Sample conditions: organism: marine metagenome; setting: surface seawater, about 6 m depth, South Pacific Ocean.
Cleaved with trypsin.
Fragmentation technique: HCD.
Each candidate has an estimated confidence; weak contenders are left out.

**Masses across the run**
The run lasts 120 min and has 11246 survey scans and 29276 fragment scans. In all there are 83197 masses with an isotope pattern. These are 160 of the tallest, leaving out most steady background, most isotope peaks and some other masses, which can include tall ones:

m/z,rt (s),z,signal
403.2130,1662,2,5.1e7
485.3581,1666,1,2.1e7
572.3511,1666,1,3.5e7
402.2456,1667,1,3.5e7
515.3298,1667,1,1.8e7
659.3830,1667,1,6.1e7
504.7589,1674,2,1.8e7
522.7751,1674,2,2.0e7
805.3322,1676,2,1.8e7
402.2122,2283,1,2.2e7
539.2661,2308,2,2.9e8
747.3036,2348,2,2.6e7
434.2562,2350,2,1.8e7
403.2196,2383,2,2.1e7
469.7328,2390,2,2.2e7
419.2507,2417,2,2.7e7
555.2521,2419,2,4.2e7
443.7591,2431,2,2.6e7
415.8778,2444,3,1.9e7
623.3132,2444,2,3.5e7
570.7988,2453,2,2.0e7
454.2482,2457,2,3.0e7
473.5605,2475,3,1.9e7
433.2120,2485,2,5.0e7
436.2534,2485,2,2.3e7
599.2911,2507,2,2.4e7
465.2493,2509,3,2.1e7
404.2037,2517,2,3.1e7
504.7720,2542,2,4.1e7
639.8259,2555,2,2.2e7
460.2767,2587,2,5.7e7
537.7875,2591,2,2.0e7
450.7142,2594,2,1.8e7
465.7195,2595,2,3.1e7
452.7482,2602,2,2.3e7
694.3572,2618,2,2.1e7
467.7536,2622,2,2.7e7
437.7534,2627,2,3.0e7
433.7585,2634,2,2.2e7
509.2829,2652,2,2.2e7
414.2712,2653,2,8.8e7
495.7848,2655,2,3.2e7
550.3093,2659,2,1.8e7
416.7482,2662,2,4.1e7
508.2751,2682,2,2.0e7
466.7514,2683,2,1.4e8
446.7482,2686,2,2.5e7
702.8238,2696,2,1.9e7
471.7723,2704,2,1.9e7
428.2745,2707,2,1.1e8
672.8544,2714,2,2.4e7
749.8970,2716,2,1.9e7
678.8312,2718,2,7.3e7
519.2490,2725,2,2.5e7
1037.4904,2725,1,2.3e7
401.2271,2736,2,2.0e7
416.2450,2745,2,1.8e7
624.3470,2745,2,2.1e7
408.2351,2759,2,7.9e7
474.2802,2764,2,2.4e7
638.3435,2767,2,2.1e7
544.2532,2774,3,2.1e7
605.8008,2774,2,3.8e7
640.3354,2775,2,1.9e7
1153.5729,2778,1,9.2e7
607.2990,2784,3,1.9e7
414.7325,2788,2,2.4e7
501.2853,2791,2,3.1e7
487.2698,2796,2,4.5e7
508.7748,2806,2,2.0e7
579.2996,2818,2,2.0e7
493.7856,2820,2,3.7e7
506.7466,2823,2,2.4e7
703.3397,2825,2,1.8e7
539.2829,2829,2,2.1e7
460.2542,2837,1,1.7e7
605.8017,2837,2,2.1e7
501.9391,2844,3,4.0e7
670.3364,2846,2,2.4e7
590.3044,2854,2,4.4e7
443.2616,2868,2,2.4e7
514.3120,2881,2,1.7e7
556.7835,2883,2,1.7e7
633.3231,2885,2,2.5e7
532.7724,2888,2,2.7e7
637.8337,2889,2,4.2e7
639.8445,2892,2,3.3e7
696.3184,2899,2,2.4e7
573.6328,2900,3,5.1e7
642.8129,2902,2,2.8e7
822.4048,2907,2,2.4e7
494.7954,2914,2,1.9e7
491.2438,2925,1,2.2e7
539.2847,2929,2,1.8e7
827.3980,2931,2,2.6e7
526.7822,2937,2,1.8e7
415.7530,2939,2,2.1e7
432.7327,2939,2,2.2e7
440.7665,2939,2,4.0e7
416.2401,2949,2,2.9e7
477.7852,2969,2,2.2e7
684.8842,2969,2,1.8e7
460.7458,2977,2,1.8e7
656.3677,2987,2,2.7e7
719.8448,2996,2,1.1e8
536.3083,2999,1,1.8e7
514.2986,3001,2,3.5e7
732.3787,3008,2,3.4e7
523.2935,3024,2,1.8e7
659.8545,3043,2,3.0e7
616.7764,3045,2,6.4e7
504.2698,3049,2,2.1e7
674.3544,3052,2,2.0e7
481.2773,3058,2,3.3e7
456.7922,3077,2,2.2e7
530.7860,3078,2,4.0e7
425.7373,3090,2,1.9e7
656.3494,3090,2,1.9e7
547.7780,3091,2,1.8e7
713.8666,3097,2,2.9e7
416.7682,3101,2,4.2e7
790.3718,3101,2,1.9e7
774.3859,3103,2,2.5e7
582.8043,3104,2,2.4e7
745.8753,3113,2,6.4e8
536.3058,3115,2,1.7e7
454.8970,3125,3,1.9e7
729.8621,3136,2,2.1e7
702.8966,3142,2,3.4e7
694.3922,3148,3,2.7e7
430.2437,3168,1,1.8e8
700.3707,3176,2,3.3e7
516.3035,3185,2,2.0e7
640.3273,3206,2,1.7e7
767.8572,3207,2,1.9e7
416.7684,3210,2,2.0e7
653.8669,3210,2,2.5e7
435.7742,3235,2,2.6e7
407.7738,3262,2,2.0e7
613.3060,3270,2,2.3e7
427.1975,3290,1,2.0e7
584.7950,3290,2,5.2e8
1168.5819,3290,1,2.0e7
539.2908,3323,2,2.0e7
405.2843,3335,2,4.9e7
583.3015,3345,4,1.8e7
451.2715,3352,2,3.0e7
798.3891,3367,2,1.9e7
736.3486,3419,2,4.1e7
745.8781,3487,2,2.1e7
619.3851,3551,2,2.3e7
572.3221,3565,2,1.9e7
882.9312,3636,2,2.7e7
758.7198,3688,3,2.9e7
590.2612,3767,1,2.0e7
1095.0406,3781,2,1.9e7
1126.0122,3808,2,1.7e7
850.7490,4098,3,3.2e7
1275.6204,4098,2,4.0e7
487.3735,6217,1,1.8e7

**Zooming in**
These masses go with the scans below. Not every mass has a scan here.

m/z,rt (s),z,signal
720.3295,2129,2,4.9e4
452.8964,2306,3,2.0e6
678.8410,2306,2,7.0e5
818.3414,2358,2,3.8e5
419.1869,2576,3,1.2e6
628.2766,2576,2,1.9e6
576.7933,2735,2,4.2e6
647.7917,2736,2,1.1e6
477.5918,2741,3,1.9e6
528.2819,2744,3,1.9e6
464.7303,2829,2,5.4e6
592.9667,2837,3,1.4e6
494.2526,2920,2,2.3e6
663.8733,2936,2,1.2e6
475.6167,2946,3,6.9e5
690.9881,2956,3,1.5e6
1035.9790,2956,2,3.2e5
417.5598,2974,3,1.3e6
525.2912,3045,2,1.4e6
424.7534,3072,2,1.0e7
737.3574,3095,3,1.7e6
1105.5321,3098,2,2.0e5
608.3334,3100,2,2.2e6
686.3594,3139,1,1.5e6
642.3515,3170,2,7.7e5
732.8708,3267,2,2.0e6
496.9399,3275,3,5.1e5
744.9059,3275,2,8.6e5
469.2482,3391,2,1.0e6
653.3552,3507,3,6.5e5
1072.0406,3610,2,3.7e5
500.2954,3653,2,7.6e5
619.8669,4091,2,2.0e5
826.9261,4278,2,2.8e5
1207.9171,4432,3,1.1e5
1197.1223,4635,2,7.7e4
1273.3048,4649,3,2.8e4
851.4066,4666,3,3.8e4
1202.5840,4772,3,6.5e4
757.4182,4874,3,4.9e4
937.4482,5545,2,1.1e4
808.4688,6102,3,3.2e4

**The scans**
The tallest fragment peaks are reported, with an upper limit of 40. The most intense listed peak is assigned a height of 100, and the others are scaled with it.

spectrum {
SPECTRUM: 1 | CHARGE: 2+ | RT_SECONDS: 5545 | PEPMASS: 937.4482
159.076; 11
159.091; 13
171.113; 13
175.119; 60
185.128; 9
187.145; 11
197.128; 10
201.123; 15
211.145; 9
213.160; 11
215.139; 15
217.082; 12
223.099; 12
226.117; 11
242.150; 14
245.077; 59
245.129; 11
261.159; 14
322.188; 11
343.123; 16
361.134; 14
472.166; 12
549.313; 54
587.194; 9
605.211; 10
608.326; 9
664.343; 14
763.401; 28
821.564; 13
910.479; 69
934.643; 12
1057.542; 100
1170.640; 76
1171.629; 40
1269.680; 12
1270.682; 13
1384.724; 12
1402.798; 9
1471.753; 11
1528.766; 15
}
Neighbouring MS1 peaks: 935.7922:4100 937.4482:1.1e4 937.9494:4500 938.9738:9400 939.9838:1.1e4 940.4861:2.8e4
Peptide: DETGSDVLFFVDNIFR, probability 99%
Fragment ions:
TG internal	159.076
y1	175.119
VL internal	213.160
a2	217.082
b2	245.077
LF internal	261.159
y2	322.188
TGSD internal	361.134
b5-H2O	472.166
y4	549.313
b6-H2O	587.194
b6	605.211
y5	664.343
y6	763.401
y7	910.479
y8	1057.542
y9	1170.640
y10	1269.680
y10 isotope	1270.682
y11	1384.724
y12	1471.753
y13	1528.766

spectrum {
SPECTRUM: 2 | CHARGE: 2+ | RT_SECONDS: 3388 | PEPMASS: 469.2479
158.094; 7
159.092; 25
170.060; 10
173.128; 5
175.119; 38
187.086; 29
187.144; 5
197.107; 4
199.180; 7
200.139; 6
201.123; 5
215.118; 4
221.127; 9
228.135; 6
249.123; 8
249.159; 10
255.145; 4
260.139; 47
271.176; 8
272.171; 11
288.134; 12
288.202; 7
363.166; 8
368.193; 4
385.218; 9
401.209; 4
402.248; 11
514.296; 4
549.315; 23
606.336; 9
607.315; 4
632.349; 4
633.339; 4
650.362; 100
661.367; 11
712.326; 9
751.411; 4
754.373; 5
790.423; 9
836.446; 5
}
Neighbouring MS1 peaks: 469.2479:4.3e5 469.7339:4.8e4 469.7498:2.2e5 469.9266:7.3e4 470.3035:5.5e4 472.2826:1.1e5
Peptide: TWTFNLR, probability 99%
Fragment ions:
y1-NH3	158.094
imm(W)	159.092
y1	175.119
NL-CO internal	200.139
TF-CO internal	221.127
NL internal	228.135
TF internal	249.123
a2	260.139
y2-NH3	271.176
b2	288.134
y2	288.202
TFN internal	363.166
y3-NH3	385.218
y3	402.248
y4	549.315
y5-H2O	632.349
y5-NH3	633.339
y5	650.362
y6	836.446

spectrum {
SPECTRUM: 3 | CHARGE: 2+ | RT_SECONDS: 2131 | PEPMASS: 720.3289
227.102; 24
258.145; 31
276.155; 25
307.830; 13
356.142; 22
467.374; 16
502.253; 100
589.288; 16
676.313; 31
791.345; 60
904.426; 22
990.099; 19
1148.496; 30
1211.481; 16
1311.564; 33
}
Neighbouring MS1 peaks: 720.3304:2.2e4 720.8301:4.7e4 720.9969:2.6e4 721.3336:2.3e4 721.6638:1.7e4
Peptide: KYDEIDSSPEEK, probability 99%
Fragment ions:
PE internal	227.102
y2-H2O	258.145
y2	276.155
y4	502.253
y5	589.288
y6	676.313
y7	791.345
y8	904.426
y10	1148.496
y11	1311.564

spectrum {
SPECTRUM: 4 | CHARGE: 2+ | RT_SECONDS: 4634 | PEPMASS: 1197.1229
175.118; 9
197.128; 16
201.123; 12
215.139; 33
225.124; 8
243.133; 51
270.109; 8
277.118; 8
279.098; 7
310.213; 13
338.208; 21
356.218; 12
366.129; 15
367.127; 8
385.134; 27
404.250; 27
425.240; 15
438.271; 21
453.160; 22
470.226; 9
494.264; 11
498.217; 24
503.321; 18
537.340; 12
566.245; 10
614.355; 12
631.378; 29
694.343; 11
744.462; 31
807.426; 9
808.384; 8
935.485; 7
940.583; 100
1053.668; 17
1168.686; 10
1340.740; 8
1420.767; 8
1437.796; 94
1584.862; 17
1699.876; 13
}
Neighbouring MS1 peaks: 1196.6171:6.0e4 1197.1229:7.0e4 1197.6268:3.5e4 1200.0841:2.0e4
Peptide: ELLSSYDFPGDDIPVIQVSGLK selected as M+1, probability 99%
Fragment ions:
PV internal	197.128
LS internal	201.123
a2	215.139
b2-H2O	225.124
b2	243.133
PGD internal	270.109
YD internal	279.098
IPV internal	310.213
b3-H2O	338.208
b3	356.218
SYD internal	366.129
PGDD internal	385.134
y4	404.250
b4-H2O	425.240
PVIQ internal	438.271
SSYD internal	453.160
PGDDI internal	498.217
y5	503.321
PVIQV internal	537.340
y6-NH3	614.355
y6	631.378
y7	744.462
y9	940.583
y10	1053.668
y11	1168.686
y13	1340.740
y14-NH3	1420.767
y14	1437.796
y15	1584.862
y16	1699.876

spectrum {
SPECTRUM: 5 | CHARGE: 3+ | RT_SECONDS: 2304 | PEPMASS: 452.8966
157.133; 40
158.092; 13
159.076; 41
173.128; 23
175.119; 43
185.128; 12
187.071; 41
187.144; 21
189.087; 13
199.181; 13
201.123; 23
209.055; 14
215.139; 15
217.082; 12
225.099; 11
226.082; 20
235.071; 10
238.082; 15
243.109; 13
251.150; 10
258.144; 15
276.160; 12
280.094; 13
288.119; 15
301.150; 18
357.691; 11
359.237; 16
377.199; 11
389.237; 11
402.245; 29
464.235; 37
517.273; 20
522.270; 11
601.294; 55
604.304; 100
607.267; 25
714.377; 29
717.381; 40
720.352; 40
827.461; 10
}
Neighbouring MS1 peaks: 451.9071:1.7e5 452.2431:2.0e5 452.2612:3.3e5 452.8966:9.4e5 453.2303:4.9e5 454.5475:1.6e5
Peptide: NQAESLIHSTEK, probability 99%
Fragment ions:
b2-H2O	225.099
b2-NH3	226.082
b2	243.109
y2-H2O	258.144
y2	276.160
AES internal	288.119
y5(2+)	301.150
y6(2+)	357.691
y3	377.199
y4	464.235
y9(2+)	522.270
y5	601.294
y6	714.377
y7	827.461

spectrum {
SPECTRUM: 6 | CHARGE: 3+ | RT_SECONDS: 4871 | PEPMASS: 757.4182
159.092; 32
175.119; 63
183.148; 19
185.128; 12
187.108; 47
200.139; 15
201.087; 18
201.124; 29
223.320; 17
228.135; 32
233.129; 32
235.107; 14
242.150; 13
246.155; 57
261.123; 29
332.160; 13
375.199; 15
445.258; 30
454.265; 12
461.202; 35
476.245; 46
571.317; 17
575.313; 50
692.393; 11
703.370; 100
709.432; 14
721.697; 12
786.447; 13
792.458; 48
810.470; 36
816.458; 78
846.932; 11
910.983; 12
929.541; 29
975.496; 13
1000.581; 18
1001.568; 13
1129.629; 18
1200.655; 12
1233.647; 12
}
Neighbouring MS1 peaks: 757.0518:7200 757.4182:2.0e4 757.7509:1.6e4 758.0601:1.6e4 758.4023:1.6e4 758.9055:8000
Peptide: PLLNSLATPYAEALLQVTEAR, probability 99%
Fragment ions:
y1	175.119
a2	183.148
LA internal	185.128
LN-CO internal	200.139
AE internal	201.087
SL internal	201.124
LN internal	228.135
PY-CO internal	233.129
YA internal	235.107
LQ internal	242.150
y2	246.155
PY internal	261.123
PYA internal	332.160
y3	375.199
PYAE internal	461.202
y4	476.245
y5	575.313
b7-NH3	692.393
y6	703.370
b7	709.432
b8-H2O	792.458
b8	810.470
y7	816.458
y8	929.541
y9	1000.581
y10	1129.629
y11	1200.655

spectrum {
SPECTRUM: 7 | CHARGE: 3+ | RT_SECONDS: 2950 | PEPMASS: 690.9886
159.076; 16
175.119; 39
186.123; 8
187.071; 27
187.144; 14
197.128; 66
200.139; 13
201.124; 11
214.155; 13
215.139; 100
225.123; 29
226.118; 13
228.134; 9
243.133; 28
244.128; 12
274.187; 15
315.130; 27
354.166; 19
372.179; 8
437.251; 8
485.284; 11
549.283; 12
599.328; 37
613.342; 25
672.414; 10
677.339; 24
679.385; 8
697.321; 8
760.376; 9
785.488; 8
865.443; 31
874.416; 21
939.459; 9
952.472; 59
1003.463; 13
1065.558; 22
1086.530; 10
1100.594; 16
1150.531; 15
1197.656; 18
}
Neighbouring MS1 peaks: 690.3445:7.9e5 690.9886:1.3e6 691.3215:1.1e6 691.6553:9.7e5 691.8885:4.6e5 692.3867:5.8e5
Peptide: EIELEDKFENM(ox)GAQM(ox)VR, probability 90%
Fragment ions:
y1	175.119
a2	215.139
b2-H2O	225.123
b2	243.133
y2	274.187
b3-H2O	354.166
b3	372.179
y4-CH4SO	485.284
y4	549.283
y6-CH4SO	613.342
y6	677.339
y7-CH4SO	760.376
y8-CH4SO	874.416
y9-CH4SO	1003.463
y10-CH4SO	1150.531

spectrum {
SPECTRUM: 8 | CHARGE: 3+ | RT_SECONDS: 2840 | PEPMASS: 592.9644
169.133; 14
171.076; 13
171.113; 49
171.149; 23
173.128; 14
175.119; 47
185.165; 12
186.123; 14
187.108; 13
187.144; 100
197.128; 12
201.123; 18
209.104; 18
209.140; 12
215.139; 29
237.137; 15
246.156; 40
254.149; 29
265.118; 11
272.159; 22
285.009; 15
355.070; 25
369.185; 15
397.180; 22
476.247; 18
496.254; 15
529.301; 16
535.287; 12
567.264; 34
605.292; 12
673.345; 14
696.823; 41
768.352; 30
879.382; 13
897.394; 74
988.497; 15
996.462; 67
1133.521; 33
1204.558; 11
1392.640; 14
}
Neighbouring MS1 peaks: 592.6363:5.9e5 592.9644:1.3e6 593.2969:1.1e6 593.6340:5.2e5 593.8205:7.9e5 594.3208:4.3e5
Peptide: none found

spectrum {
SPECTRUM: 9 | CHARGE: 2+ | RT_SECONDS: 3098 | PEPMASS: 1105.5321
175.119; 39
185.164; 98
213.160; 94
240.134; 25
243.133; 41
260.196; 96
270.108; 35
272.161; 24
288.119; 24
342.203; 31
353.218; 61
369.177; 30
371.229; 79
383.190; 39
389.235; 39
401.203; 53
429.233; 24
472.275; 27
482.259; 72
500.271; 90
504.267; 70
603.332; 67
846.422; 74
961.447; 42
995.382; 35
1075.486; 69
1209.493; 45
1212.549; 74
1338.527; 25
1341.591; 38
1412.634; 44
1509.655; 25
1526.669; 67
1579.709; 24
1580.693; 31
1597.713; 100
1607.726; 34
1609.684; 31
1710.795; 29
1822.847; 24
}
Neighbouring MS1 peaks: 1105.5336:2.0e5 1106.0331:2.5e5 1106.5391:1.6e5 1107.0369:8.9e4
Peptide: VLESAVANAEHNEGADVDELK, probability 90%
Fragment ions:
a2	185.164
b2	213.160
LE internal	243.133
y2	260.196
ESA-H2O internal	270.108
ESA internal	288.119
b3	342.203
y3-H2O	371.229
y3	389.235
LESA internal	401.203
b4	429.233
a5	472.275
b5-H2O	482.259
b5	500.271
y4	504.267
y5	603.332
y8	846.422
b16	1607.726
y16	1710.795

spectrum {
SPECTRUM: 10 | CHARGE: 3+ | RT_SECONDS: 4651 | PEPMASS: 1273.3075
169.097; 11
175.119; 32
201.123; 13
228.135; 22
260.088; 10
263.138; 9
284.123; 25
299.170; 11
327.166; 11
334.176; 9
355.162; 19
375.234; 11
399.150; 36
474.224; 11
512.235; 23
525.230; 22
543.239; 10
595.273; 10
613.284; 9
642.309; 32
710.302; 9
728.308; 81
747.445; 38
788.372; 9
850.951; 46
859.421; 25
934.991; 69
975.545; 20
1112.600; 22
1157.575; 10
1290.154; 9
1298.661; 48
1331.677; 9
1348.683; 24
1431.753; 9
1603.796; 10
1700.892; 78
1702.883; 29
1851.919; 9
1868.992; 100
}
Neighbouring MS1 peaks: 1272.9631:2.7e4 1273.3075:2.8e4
Peptide: N(deam)GSITSVQAVYVPADDLTDPAPATTFAHLDATTVLSR selected as M+2, probability 90%
Fragment ions:
PA internal	169.097
y1	175.119
SI internal	201.123
VQ internal	228.135
b3	260.088
VY internal	263.138
PAD internal	284.123
VQA internal	299.170
AVY internal	334.176
b4-H2O	355.162
y3	375.234
PADD internal	399.150
b5	474.224
PADDL internal	512.235
b6-H2O	543.239
PADDLT internal	613.284
b7-H2O	642.309
y7	747.445
b8	788.372
y16(2+)	850.951
b9	859.421
y18(2+)	934.991
y9	975.545
y10	1112.600
y25-NH3(2+)	1290.154
y25(2+)	1298.661
y13	1431.753
y16	1700.892
y18	1868.992

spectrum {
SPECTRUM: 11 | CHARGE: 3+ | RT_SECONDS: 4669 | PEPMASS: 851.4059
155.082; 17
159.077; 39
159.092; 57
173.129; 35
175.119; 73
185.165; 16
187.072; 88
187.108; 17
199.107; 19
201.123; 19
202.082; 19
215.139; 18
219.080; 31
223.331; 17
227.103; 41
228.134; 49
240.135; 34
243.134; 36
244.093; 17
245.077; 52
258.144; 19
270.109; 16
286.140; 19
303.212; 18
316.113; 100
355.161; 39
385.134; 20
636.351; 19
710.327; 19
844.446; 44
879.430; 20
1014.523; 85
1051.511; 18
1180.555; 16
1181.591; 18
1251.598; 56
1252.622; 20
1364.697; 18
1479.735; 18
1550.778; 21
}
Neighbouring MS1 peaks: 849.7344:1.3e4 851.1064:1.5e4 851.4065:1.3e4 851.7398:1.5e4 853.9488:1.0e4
Peptide: ADEASVDEALANLAETAQDFADRK selected as M+2, probability 90%
Fragment ions:
a2	159.077
b2	187.072
ASV-H2O internal	240.135
ASV internal	258.144
y2	303.212
b3	316.113
y5	636.351
y7	879.430
y9	1051.511
y10	1180.555
y11	1251.598
y12	1364.697

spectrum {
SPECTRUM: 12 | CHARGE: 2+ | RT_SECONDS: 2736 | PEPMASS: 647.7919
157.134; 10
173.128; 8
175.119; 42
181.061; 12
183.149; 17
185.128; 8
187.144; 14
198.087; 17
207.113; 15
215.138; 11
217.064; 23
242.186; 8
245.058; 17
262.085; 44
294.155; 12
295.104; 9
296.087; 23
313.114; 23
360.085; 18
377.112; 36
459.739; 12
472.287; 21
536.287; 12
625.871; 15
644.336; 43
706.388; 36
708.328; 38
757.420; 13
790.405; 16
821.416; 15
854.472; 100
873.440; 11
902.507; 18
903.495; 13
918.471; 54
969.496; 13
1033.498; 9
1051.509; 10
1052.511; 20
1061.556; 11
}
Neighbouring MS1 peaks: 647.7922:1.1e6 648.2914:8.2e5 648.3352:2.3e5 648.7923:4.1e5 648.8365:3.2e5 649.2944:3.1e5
Peptide: M(ox)NDPIGDM(ox)LTR, probability 99%
Fragment ions:
y1	175.119
b2-CH4SO	198.087
b2-NH3	245.058
b2	262.085
b3-CH4SO	313.114
b3-NH3	360.085
b3	377.112
y8(2+)	459.739
y4-CH4SO	472.287
y4	536.287
y6-CH4SO	644.336
y6	708.328
y7-CH4SO	757.420
y7	821.416
y8-CH4SO	854.472
y8	918.471
y9-CH4SO	969.496
y9	1033.498

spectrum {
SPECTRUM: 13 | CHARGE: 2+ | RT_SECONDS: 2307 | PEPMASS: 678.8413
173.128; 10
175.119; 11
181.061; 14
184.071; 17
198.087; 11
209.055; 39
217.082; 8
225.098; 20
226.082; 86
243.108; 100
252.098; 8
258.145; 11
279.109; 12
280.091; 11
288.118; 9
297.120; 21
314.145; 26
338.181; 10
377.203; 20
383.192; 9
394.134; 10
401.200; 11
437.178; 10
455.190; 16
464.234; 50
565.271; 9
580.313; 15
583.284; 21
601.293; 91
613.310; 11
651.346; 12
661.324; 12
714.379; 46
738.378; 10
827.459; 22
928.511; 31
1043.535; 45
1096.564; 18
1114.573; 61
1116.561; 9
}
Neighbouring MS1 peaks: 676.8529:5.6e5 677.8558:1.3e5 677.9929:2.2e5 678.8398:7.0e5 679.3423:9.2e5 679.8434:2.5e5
Same neutral mass as scan 5, at another charge and at about the same time. The peaks in common include scan 5's b2, y3, y4, y5, y6 and y7.
Peptide: NQAESLIHSTEK, probability 99%
Fragment ions:
ES internal	217.082
b2-H2O	225.098
b2-NH3	226.082
b2	243.108
y2-H2O	258.145
AES internal	288.118
b3-NH3	297.120
b3	314.145
IHS internal	338.181
y3	377.203
AESL internal	401.200
HSTE internal	455.190
y4	464.234
y5-H2O	583.284
y5	601.293
y11-NH3(2+)	613.310
y6	714.379
b7-H2O	738.378
y7	827.459
y9	1043.535
y10-H2O	1096.564
y10	1114.573

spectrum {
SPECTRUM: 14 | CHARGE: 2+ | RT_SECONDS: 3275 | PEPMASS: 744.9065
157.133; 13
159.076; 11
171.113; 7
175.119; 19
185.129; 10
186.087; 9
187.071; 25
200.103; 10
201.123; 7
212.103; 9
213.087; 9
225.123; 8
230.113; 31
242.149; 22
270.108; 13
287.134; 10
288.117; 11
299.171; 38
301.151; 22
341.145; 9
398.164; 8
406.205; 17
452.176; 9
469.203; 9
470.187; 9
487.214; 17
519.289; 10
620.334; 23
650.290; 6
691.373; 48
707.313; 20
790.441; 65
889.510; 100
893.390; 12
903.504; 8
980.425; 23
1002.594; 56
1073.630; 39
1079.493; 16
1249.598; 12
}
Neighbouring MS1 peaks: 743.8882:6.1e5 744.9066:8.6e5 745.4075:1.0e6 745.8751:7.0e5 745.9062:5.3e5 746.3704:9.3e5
Peptide: GETQALVVSTLGSAR, probability 99%
Fragment ions:
AL-CO internal	157.133
a2	159.076
LG internal	171.113
y1	175.119
AL internal	185.129
b2	187.071
QA internal	200.103
TQ-H2O internal	212.103
TQ internal	230.113
b3-H2O	270.108
b3	288.117
TQA internal	301.151
b4-H2O	398.164
b5-H2O	469.203
b5-NH3	470.187
b5	487.214
y7	691.373
y8	790.441
y9	889.510
y10	1002.594
y11	1073.630

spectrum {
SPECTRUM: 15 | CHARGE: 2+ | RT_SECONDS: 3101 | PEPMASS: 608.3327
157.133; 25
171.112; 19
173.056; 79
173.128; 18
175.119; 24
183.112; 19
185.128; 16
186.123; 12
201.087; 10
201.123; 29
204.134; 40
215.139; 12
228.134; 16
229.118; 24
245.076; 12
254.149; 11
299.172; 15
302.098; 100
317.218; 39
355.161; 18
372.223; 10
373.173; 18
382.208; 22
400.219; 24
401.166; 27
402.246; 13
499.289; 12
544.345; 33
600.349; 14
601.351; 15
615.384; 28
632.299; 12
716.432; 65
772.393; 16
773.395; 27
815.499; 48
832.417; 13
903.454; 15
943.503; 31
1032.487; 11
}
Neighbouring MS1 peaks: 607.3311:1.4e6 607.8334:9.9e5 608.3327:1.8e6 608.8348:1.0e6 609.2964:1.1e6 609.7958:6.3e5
Peptide: GDEVVTAGGLIGK, probability 99%
Fragment ions:
GL internal	171.112
b2	173.056
VT-CO internal	173.128
VT-H2O internal	183.112
y2-H2O	186.123
VT internal	201.123
y2	204.134
GGL internal	228.134
EV internal	229.118
DE internal	245.076
AGGL internal	299.172
b3	302.098
y3	317.218
a4	373.173
b4	401.166
y6	544.345
y7	615.384
y8	716.432
y9	815.499

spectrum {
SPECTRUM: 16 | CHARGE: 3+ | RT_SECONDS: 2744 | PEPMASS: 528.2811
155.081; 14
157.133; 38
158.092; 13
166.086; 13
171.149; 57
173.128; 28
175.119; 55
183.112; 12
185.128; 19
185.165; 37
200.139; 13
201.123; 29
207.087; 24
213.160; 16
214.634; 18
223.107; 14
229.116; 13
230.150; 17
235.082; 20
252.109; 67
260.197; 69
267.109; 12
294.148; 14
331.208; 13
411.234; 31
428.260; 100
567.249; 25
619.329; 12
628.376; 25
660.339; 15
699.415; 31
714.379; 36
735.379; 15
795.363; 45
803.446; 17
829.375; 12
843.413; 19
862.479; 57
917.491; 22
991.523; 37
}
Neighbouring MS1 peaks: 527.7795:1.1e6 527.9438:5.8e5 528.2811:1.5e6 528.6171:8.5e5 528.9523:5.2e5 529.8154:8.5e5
Peptide: IAGVNHEYATVPGVR, probability 99%
Fragment ions:
PG internal	155.081
a2	157.133
y1-NH3	158.092
TV-CO internal	173.128
y1	175.119
TV-H2O internal	183.112
b2	185.128
TV internal	201.123
y4(2+)	214.634
NH internal	252.109
HE internal	267.109
y3	331.208
y4-NH3	411.234
y4	428.260
y6	628.376
y7	699.415
y14(2+)	735.379
y8	862.479
y9	991.523

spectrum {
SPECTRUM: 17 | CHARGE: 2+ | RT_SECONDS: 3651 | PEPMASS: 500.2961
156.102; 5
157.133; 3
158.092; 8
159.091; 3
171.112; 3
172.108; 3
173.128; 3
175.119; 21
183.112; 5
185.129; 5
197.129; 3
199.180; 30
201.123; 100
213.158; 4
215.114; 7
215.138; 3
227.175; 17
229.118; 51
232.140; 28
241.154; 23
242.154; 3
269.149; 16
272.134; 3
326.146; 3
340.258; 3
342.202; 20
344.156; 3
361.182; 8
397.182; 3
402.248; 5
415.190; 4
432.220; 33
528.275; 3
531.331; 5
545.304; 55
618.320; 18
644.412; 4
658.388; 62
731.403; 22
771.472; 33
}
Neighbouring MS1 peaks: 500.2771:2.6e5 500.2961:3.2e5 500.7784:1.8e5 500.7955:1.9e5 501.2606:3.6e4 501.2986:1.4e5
Peptide: DILILAEGR, probability 50%; or DIILLAEGR, probability 50%
Mass alone cannot separate the I and L versions.
Fragment ions for the first candidate:
LA-CO internal	157.133
y1-NH3	158.092
y1	175.119
LA internal	185.129
IL-CO internal	199.180
a2	201.123
y2-NH3	215.114
IL internal	227.175
b2	229.118
y2	232.140
ILI internal	340.258
b3	342.202
y3-NH3	344.156
y3	361.182
y4-NH3	415.190
y4	432.220
y5-NH3	528.275
y5	545.304
y6	658.388
y7	771.472

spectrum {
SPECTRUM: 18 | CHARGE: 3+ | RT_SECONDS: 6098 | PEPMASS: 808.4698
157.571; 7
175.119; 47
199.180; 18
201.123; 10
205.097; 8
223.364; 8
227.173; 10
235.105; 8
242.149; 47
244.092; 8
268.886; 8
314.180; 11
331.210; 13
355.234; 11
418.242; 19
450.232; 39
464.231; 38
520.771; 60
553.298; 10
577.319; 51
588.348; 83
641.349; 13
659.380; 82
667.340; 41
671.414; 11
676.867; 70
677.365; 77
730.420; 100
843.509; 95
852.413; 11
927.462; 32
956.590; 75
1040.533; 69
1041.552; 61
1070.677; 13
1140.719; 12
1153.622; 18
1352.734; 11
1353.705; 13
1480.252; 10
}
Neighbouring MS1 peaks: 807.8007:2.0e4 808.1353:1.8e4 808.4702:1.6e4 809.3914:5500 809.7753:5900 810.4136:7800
Peptide: LPDGAVNPYLLQSVIIAAGLSGVR, probability 90%
Fragment ions:
y1	175.119
LS internal	201.123
LQ internal	242.149
DGA internal	244.092
y3-NH3	314.180
y3	331.210
LLQ internal	355.234
y4	418.242
b6	553.298
y6	588.348
y7	659.380
b7	667.340
y8	730.420
y9	843.509
b9	927.462
y10	956.590
b10	1040.533
b11	1153.622

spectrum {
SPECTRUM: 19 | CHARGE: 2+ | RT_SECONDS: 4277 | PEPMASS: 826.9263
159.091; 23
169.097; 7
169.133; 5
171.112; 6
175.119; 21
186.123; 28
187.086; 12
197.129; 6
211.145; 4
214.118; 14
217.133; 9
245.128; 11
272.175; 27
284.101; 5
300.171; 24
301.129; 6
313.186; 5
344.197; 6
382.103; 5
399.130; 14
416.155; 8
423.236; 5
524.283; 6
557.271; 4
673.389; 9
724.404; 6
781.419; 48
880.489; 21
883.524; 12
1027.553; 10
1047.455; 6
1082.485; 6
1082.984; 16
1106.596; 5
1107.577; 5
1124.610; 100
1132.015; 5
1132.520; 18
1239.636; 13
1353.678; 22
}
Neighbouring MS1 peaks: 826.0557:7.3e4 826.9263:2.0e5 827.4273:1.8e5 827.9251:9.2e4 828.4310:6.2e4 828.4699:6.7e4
Peptide: IWNDPFVGSLTFTR, probability 99%
Fragment ions:
imm(W)	159.091
y1	175.119
PF-CO internal	217.133
PF internal	245.128
a2	272.175
b2	300.171
WN internal	301.129
PFV internal	344.197
WND internal	416.155
y3	423.236
y4	524.283
y6	724.404
y7	781.419
y8	880.489
y9	1027.553
y10-H2O	1106.596
y10-NH3	1107.577
y10	1124.610
y11	1239.636
y12	1353.678

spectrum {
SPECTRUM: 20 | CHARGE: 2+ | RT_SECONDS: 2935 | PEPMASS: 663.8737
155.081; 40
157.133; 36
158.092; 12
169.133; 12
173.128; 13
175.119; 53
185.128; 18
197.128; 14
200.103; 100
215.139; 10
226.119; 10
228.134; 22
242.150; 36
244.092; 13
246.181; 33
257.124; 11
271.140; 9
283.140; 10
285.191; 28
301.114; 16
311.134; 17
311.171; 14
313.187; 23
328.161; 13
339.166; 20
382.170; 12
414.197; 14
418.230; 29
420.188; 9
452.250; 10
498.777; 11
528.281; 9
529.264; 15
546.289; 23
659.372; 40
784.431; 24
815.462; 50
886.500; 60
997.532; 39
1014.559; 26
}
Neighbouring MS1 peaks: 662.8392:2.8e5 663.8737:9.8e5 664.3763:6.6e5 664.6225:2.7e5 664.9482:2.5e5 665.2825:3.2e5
Peptide: GAAIQAGVLQGDVK, probability 99%
Fragment ions:
AI-CO internal	157.133
AI internal	185.128
b3	200.103
AGV internal	228.134
IQ internal	242.150
y2	246.181
QAG internal	257.124
a4	285.191
QGD internal	301.114
b4	313.187
LQGD internal	414.197
y4	418.230
y10-H2O(2+)	498.777
y5-H2O	528.281
y5-NH3	529.264
y5	546.289
y6	659.372
y8	815.462
y9	886.500
y10-NH3	997.532
y10	1014.559

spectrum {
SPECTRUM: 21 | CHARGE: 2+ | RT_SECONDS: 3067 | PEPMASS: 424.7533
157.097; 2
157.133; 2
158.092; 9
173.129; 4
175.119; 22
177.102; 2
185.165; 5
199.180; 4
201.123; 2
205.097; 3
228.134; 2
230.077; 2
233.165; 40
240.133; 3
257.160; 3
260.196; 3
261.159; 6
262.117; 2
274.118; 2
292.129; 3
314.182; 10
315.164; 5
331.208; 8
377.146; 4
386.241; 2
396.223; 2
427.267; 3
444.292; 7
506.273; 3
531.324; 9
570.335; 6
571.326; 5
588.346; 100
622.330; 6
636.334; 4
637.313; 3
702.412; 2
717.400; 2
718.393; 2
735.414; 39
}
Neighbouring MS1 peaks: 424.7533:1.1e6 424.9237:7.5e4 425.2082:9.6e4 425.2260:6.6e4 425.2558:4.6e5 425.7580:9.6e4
Peptide: LFGAKAGGK, probability 95%
Fragment ions:
FG-CO internal	177.102
FG internal	205.097
a2	233.165
GAK internal	257.160
b2	261.159
b7-H2O(2+)	314.182
y4-NH3	315.164
y6	531.324
b6-H2O	570.335
b6-NH3	571.326
b6	588.346
y8-NH3	718.393
y8	735.414

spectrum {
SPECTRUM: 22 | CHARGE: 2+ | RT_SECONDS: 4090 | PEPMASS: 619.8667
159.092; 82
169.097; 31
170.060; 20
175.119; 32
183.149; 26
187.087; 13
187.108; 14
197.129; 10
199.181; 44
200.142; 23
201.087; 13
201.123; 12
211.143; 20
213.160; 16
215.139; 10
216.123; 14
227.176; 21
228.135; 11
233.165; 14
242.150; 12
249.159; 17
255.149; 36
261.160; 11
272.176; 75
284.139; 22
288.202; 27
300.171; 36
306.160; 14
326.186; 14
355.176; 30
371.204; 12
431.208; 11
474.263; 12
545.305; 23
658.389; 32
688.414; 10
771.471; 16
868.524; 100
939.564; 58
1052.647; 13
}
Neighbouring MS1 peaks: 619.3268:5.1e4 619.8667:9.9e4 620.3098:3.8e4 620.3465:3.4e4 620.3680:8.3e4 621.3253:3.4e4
Peptide: WLAPLLAGEIR, probability 99%
Fragment ions:
imm(W)	159.092
AP internal	169.097
y1	175.119
PL-CO internal	183.149
LL-CO internal	199.181
PL internal	211.143
LL internal	227.176
LAG internal	242.150
a2	272.176
y2	288.202
b2	300.171
b3	371.204
y4	474.263
y5	545.305
y6	658.389
y7	771.471
y8	868.524
y9	939.564
y10	1052.647

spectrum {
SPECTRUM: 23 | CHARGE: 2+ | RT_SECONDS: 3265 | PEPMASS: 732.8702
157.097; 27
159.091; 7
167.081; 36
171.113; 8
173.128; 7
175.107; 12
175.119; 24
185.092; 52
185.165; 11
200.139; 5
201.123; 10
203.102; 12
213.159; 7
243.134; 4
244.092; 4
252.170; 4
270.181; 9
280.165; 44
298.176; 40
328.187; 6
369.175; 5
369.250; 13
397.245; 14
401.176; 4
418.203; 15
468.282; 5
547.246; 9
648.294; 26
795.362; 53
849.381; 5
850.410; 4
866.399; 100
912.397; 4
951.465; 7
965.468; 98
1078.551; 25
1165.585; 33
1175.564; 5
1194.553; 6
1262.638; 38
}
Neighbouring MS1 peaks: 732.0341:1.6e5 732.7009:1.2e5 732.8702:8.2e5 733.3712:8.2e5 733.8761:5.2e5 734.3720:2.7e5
Peptide: TTPSIVAFTENER, probability 99%
Fragment ions:
VA internal	171.113
SI-CO internal	173.128
a2	175.107
y1	175.119
b2-H2O	185.092
IV-CO internal	185.165
SI internal	201.123
b2	203.102
IV internal	213.159
EN internal	244.092
PSI-H2O internal	280.165
PSI internal	298.176
b4-H2O	369.175
PSIV internal	397.245
y3-NH3	401.176
y3	418.203
PSIVA internal	468.282
y4	547.246
y5	648.294
y6	795.362
y7	866.399
y8	965.468
y9	1078.551
y10	1165.585
y11	1262.638

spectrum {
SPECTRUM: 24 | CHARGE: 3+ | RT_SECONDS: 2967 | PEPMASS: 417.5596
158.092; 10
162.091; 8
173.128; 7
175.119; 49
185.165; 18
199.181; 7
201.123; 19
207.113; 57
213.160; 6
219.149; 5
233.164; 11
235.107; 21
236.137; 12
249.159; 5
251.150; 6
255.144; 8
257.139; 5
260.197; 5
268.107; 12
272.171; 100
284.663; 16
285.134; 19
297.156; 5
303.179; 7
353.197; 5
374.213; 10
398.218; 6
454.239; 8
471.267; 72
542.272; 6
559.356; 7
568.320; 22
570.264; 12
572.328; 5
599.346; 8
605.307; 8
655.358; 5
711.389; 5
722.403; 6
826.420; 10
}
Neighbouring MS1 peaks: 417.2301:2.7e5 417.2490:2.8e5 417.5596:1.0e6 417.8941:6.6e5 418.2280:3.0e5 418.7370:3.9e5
Peptide: FHLDGIPPAQR, probability 99%
Fragment ions:
y1-NH3	158.092
y1	175.119
y4(2+)	236.137
HL internal	251.150
a2	257.139
y5(2+)	284.663
b2	285.134
PAQ internal	297.156
y2	303.179
y3	374.213
b3	398.218
y4-NH3	454.239
y4	471.267
a5	542.272
y5	568.320
b5	570.264

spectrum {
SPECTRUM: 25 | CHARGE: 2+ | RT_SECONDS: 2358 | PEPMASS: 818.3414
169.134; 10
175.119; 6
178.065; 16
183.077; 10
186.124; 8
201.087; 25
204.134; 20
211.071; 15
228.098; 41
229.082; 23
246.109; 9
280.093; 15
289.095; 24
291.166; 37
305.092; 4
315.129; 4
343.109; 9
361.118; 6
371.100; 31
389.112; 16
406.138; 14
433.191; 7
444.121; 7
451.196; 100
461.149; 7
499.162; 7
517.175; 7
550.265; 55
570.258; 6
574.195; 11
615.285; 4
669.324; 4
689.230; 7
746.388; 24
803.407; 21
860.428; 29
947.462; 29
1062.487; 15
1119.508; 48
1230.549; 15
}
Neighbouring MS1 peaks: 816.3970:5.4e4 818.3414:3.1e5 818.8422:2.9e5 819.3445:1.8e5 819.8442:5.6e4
Peptide: (+26)-DSC(cam)QGDSGGPVVC(cam)SGK, probability 85%; or other, probability 15%
Fragment ions:
y2-H2O	186.124
a2	201.087
y2	204.134
b2-H2O	211.071
b2	229.082
C(cam)Q internal	289.095
y3	291.166
C(cam)SG internal	305.092
a3	361.118
b3-H2O	371.100
b3	389.112
y4-H2O	433.191
y4	451.196
b4-H2O	499.162
b4	517.175
y5	550.265
b5	574.195
y13-H2O(2+)	615.285
y7	746.388
y8	803.407
y9	860.428
y10	947.462
y11	1062.487
y12	1119.508
y13-NH3	1230.549

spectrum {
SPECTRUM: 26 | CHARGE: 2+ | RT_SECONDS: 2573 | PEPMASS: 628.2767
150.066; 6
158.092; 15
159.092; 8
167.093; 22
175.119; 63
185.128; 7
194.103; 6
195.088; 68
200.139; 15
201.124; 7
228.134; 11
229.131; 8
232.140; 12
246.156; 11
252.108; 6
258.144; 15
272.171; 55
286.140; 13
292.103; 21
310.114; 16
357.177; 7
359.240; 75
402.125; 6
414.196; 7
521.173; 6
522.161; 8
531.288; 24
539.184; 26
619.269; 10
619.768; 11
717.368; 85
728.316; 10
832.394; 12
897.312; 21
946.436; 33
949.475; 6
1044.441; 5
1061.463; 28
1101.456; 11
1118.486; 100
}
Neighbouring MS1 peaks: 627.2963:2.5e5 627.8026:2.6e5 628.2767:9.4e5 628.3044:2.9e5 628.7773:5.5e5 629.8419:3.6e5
Peptide: HGDNDWGDIAR, probability 99%
Fragment ions:
y1-NH3	158.092
imm(W)	159.092
a2	167.093
y1	175.119
IA internal	185.128
b2	195.088
y2-NH3	229.131
y2	246.156
GDI internal	286.140
b3-H2O	292.103
b3	310.114
GDIA internal	357.177
y3	359.240
GDND internal	402.125
b5-H2O	521.173
b5-NH3	522.161
y5	531.288
b5	539.184
p-H2O(2+)	619.269
p-NH3(2+)	619.768
y6	717.368
y7	832.394
b8	897.312
y8	946.436
y9-NH3	1044.441
y9	1061.463
y10-NH3	1101.456
y10	1118.486

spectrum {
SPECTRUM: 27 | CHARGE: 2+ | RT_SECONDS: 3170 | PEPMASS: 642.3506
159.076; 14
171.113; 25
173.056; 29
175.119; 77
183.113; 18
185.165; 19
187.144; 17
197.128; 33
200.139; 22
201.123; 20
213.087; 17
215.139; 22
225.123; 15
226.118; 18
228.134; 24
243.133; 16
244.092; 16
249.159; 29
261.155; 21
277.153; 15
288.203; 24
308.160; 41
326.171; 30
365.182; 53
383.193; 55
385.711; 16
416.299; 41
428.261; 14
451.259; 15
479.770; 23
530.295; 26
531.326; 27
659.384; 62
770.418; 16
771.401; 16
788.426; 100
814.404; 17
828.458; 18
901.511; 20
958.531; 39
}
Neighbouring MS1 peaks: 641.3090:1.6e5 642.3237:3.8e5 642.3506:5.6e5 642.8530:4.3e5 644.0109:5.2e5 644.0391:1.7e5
Peptide: (pyro)-QLTGLEQDKLR, probability 99%
Fragment ions:
TG internal	159.076
GL internal	171.113
y1	175.119
LT-CO internal	187.144
a2	197.128
LT internal	215.139
b2	225.123
LE internal	243.133
QD internal	244.092
y2	288.203
b3-H2O	308.160
b3	326.171
b4-H2O	365.182
b4	383.193
y6-H2O(2+)	385.711
y3	416.299
y7(2+)	451.259
y8(2+)	479.770
y9(2+)	530.295
y4	531.326
y5	659.384
y6-H2O	770.418
y6-NH3	771.401
y6	788.426
y7	901.511
y8	958.531

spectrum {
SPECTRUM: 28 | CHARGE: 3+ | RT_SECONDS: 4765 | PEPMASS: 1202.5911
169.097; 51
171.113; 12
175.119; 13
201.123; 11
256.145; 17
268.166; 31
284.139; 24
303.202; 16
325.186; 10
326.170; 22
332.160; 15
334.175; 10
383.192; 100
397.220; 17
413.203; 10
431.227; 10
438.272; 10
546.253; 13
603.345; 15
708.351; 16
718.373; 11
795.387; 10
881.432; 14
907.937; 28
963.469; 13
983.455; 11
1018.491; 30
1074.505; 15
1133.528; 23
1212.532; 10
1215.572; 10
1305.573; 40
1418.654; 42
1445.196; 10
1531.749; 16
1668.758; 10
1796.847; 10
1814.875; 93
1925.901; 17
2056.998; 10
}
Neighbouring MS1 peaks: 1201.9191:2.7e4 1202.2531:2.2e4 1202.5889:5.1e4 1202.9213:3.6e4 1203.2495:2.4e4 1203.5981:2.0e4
Peptide: GIYPAVDPLDSTSTMLQPWILGDDHYDTAQGVK selected as M+2, probability 80%; or GIYPAVDPLDSTSTMLQ(deam)PWILGDDHYDTAQGVK selected as M+1, probability 10%
Deamidation and a 13C precursor both add about 1 Da.
Fragment ions for the first candidate:
PA internal	169.097
b2	171.113
PW-CO internal	256.145
PAV internal	268.166
PW internal	284.139
y3	303.202
DPL internal	326.170
YPA internal	332.160
b3	334.175
PAVD internal	383.192
PWI internal	397.220
PLDS internal	413.203
b4	431.227
y6	603.345
y7	718.373
y8	881.432
y16(2+)	907.937
y17-NH3(2+)	963.469
y9	1018.491
y10	1133.528
y12	1305.573
y13	1418.654
y14	1531.749
y16-H2O	1796.847
y16	1814.875
y17-NH3	1925.901

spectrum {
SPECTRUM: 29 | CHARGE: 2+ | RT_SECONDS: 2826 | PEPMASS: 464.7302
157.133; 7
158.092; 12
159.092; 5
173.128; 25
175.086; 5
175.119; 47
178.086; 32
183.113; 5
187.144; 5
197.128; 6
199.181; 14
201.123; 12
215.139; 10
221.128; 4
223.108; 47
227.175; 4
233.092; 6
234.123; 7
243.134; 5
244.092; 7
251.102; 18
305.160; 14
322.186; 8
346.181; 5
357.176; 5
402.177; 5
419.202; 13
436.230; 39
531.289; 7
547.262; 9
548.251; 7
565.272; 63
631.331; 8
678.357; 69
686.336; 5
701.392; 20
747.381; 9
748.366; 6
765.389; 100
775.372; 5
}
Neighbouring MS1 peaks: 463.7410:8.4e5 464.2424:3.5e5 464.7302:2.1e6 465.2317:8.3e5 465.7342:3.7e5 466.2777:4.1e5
Peptide: YSIENFR, probability 99%
Fragment ions:
y1-NH3	158.092
SI-CO internal	173.128
y1	175.119
SI-H2O internal	183.113
SI internal	201.123
IE-CO internal	215.139
a2	223.108
b2-H2O	233.092
IE internal	243.134
EN internal	244.092
b2	251.102
y2-NH3	305.160
y2	322.186
IEN internal	357.176
y3-NH3	419.202
y3	436.230
y4-H2O	547.262
y4-NH3	548.251
y4	565.272
y5	678.357
y6-H2O	747.381
y6-NH3	748.366
y6	765.389

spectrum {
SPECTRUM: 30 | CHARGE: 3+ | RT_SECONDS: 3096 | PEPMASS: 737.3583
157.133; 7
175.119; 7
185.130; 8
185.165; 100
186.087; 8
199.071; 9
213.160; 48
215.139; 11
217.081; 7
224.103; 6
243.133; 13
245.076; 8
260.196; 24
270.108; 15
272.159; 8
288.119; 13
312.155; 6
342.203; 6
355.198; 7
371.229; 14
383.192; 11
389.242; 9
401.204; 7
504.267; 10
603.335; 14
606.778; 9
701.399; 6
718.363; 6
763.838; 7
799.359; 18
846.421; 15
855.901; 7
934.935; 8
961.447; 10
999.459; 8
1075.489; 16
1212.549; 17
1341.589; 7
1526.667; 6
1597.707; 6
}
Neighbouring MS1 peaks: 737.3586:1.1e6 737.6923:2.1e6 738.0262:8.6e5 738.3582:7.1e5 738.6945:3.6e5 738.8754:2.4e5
Same neutral mass as scan 9, at another charge and at about the same time. Recurring here: scan 9's b2, b3, y2, y3, y4, y5 and y8.
Peptide: VLESAVANAEHNEGADVDELK, probability 90%
Fragment ions:
a2	185.165
AN internal	186.087
ES-H2O internal	199.071
b2	213.160
LE-CO internal	215.139
ES internal	217.081
LE internal	243.133
DE internal	245.076
y2	260.196
ESA-H2O internal	270.108
ESA internal	288.119
b3	342.203
y3-H2O	371.229
y3	389.242
LESA internal	401.204
y4	504.267
y5	603.335
y6	718.363
y8	846.421
y16(2+)	855.901
y18(2+)	934.935
y19(2+)	999.459

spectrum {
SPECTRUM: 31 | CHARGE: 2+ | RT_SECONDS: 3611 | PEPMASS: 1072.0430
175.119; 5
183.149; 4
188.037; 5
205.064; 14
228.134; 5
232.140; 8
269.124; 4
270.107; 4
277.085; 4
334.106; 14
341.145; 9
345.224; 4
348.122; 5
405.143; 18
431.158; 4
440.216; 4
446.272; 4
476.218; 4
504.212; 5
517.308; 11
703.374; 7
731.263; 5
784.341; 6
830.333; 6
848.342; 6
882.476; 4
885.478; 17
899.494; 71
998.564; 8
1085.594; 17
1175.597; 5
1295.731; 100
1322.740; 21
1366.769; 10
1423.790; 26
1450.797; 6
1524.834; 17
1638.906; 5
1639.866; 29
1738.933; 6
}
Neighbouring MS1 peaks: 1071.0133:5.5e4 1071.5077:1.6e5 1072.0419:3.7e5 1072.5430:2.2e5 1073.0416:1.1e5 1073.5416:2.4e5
Peptide: GM(ox)EAVDTGAPISVPVGEATLGR, probability 99%
Fragment ions:
y1	175.119
b2	205.064
y2	232.140
b3-CH4SO	270.107
M(ox)E internal	277.085
b3	334.106
b4-CH4SO	341.145
y3	345.224
M(ox)EA internal	348.122
b4	405.143
b5-CH4SO	440.216
y4	446.272
a5	476.218
b5	504.212
y5	517.308
y7	703.374
b9-CH4SO	784.341
b9-H2O	830.333
b9	848.342
y9-NH3	882.476
y9	899.494
y10	998.564
y11	1085.594
y13	1295.731
y14	1366.769
y15	1423.790
y16	1524.834
y17	1639.866
y18	1738.933

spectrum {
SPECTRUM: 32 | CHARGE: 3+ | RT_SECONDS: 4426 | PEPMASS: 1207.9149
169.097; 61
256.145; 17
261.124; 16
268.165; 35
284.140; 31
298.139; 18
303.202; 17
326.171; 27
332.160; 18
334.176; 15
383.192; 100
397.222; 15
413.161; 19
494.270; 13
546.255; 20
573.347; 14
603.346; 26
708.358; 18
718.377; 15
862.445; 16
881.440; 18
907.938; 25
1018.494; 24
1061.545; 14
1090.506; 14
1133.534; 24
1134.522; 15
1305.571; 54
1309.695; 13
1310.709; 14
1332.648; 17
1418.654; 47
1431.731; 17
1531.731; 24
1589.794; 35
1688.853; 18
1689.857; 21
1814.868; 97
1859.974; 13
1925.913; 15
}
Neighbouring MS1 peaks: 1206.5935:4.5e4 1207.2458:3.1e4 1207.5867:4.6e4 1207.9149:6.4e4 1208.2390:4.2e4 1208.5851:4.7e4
Peptide: GIYPAVDPLDSTSTM(ox)LQPWILGDDHYDTAQGVK selected as M+2, probability 85%; or other, probability 15%
Fragment ions:
PAV internal	268.165
y3	303.202
DPL internal	326.171
YPA internal	332.160
b3	334.176
PAVD internal	383.192
PWI internal	397.222
y6	603.346
y7	718.377
y8	881.440
y16(2+)	907.938
y9	1018.494
y12	1305.571
y13	1418.654
y14	1531.731
y16	1814.868
y17-NH3	1925.913

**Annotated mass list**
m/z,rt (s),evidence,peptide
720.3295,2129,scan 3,KYDEIDSSPEEK
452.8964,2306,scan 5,NQAESLIHSTEK
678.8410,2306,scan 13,NQAESLIHSTEK
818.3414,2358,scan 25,(+26)-DSC(cam)QGDSGGPVVC(cam)SGK
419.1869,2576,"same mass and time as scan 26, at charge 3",HGDNDWGDIAR
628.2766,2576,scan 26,HGDNDWGDIAR
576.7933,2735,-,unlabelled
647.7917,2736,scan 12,M(ox)NDPIGDM(ox)LTR
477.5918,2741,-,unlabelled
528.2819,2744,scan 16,IAGVNHEYATVPGVR
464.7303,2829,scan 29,YSIENFR
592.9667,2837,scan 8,unlabelled
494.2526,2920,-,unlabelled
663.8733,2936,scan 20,GAAIQAGVLQGDVK
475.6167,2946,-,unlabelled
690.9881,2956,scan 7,EIELEDKFENM(ox)GAQM(ox)VR
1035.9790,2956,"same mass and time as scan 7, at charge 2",EIELEDKFENM(ox)GAQM(ox)VR
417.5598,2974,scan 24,FHLDGIPPAQR
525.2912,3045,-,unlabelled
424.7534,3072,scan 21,LFGAKAGGK
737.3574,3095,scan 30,VLESAVANAEHNEGADVDELK
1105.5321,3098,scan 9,VLESAVANAEHNEGADVDELK
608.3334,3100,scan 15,GDEVVTAGGLIGK
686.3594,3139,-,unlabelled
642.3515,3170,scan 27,(pyro)-QLTGLEQDKLR
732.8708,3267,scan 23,TTPSIVAFTENER
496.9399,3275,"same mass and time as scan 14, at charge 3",GETQALVVSTLGSAR
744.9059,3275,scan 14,GETQALVVSTLGSAR
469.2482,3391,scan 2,TWTFNLR
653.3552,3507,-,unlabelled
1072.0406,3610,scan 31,GM(ox)EAVDTGAPISVPVGEATLGR
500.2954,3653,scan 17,DILILAEGR (I or L uncertain)
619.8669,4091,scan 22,WLAPLLAGEIR
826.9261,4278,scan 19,IWNDPFVGSLTFTR
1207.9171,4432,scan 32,GIYPAVDPLDSTSTM(ox)LQPWILGDDHYDTAQGVK selected as M+2
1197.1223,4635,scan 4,ELLSSYDFPGDDIPVIQVSGLK selected as M+1
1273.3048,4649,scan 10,N(deam)GSITSVQAVYVPADDLTDPAPATTFAHLDATTVLSR selected as M+2
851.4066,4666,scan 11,ADEASVDEALANLAETAQDFADRK selected as M+2
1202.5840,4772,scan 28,GIYPAVDPLDSTSTMLQPWILGDDHYDTAQGVK selected as M+2 (uncertain)
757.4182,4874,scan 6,PLLNSLATPYAEALLQVTEAR
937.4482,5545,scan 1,DETGSDVLFFVDNIFR
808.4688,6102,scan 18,LPDGAVNPYLLQSVIIAAGLSGVR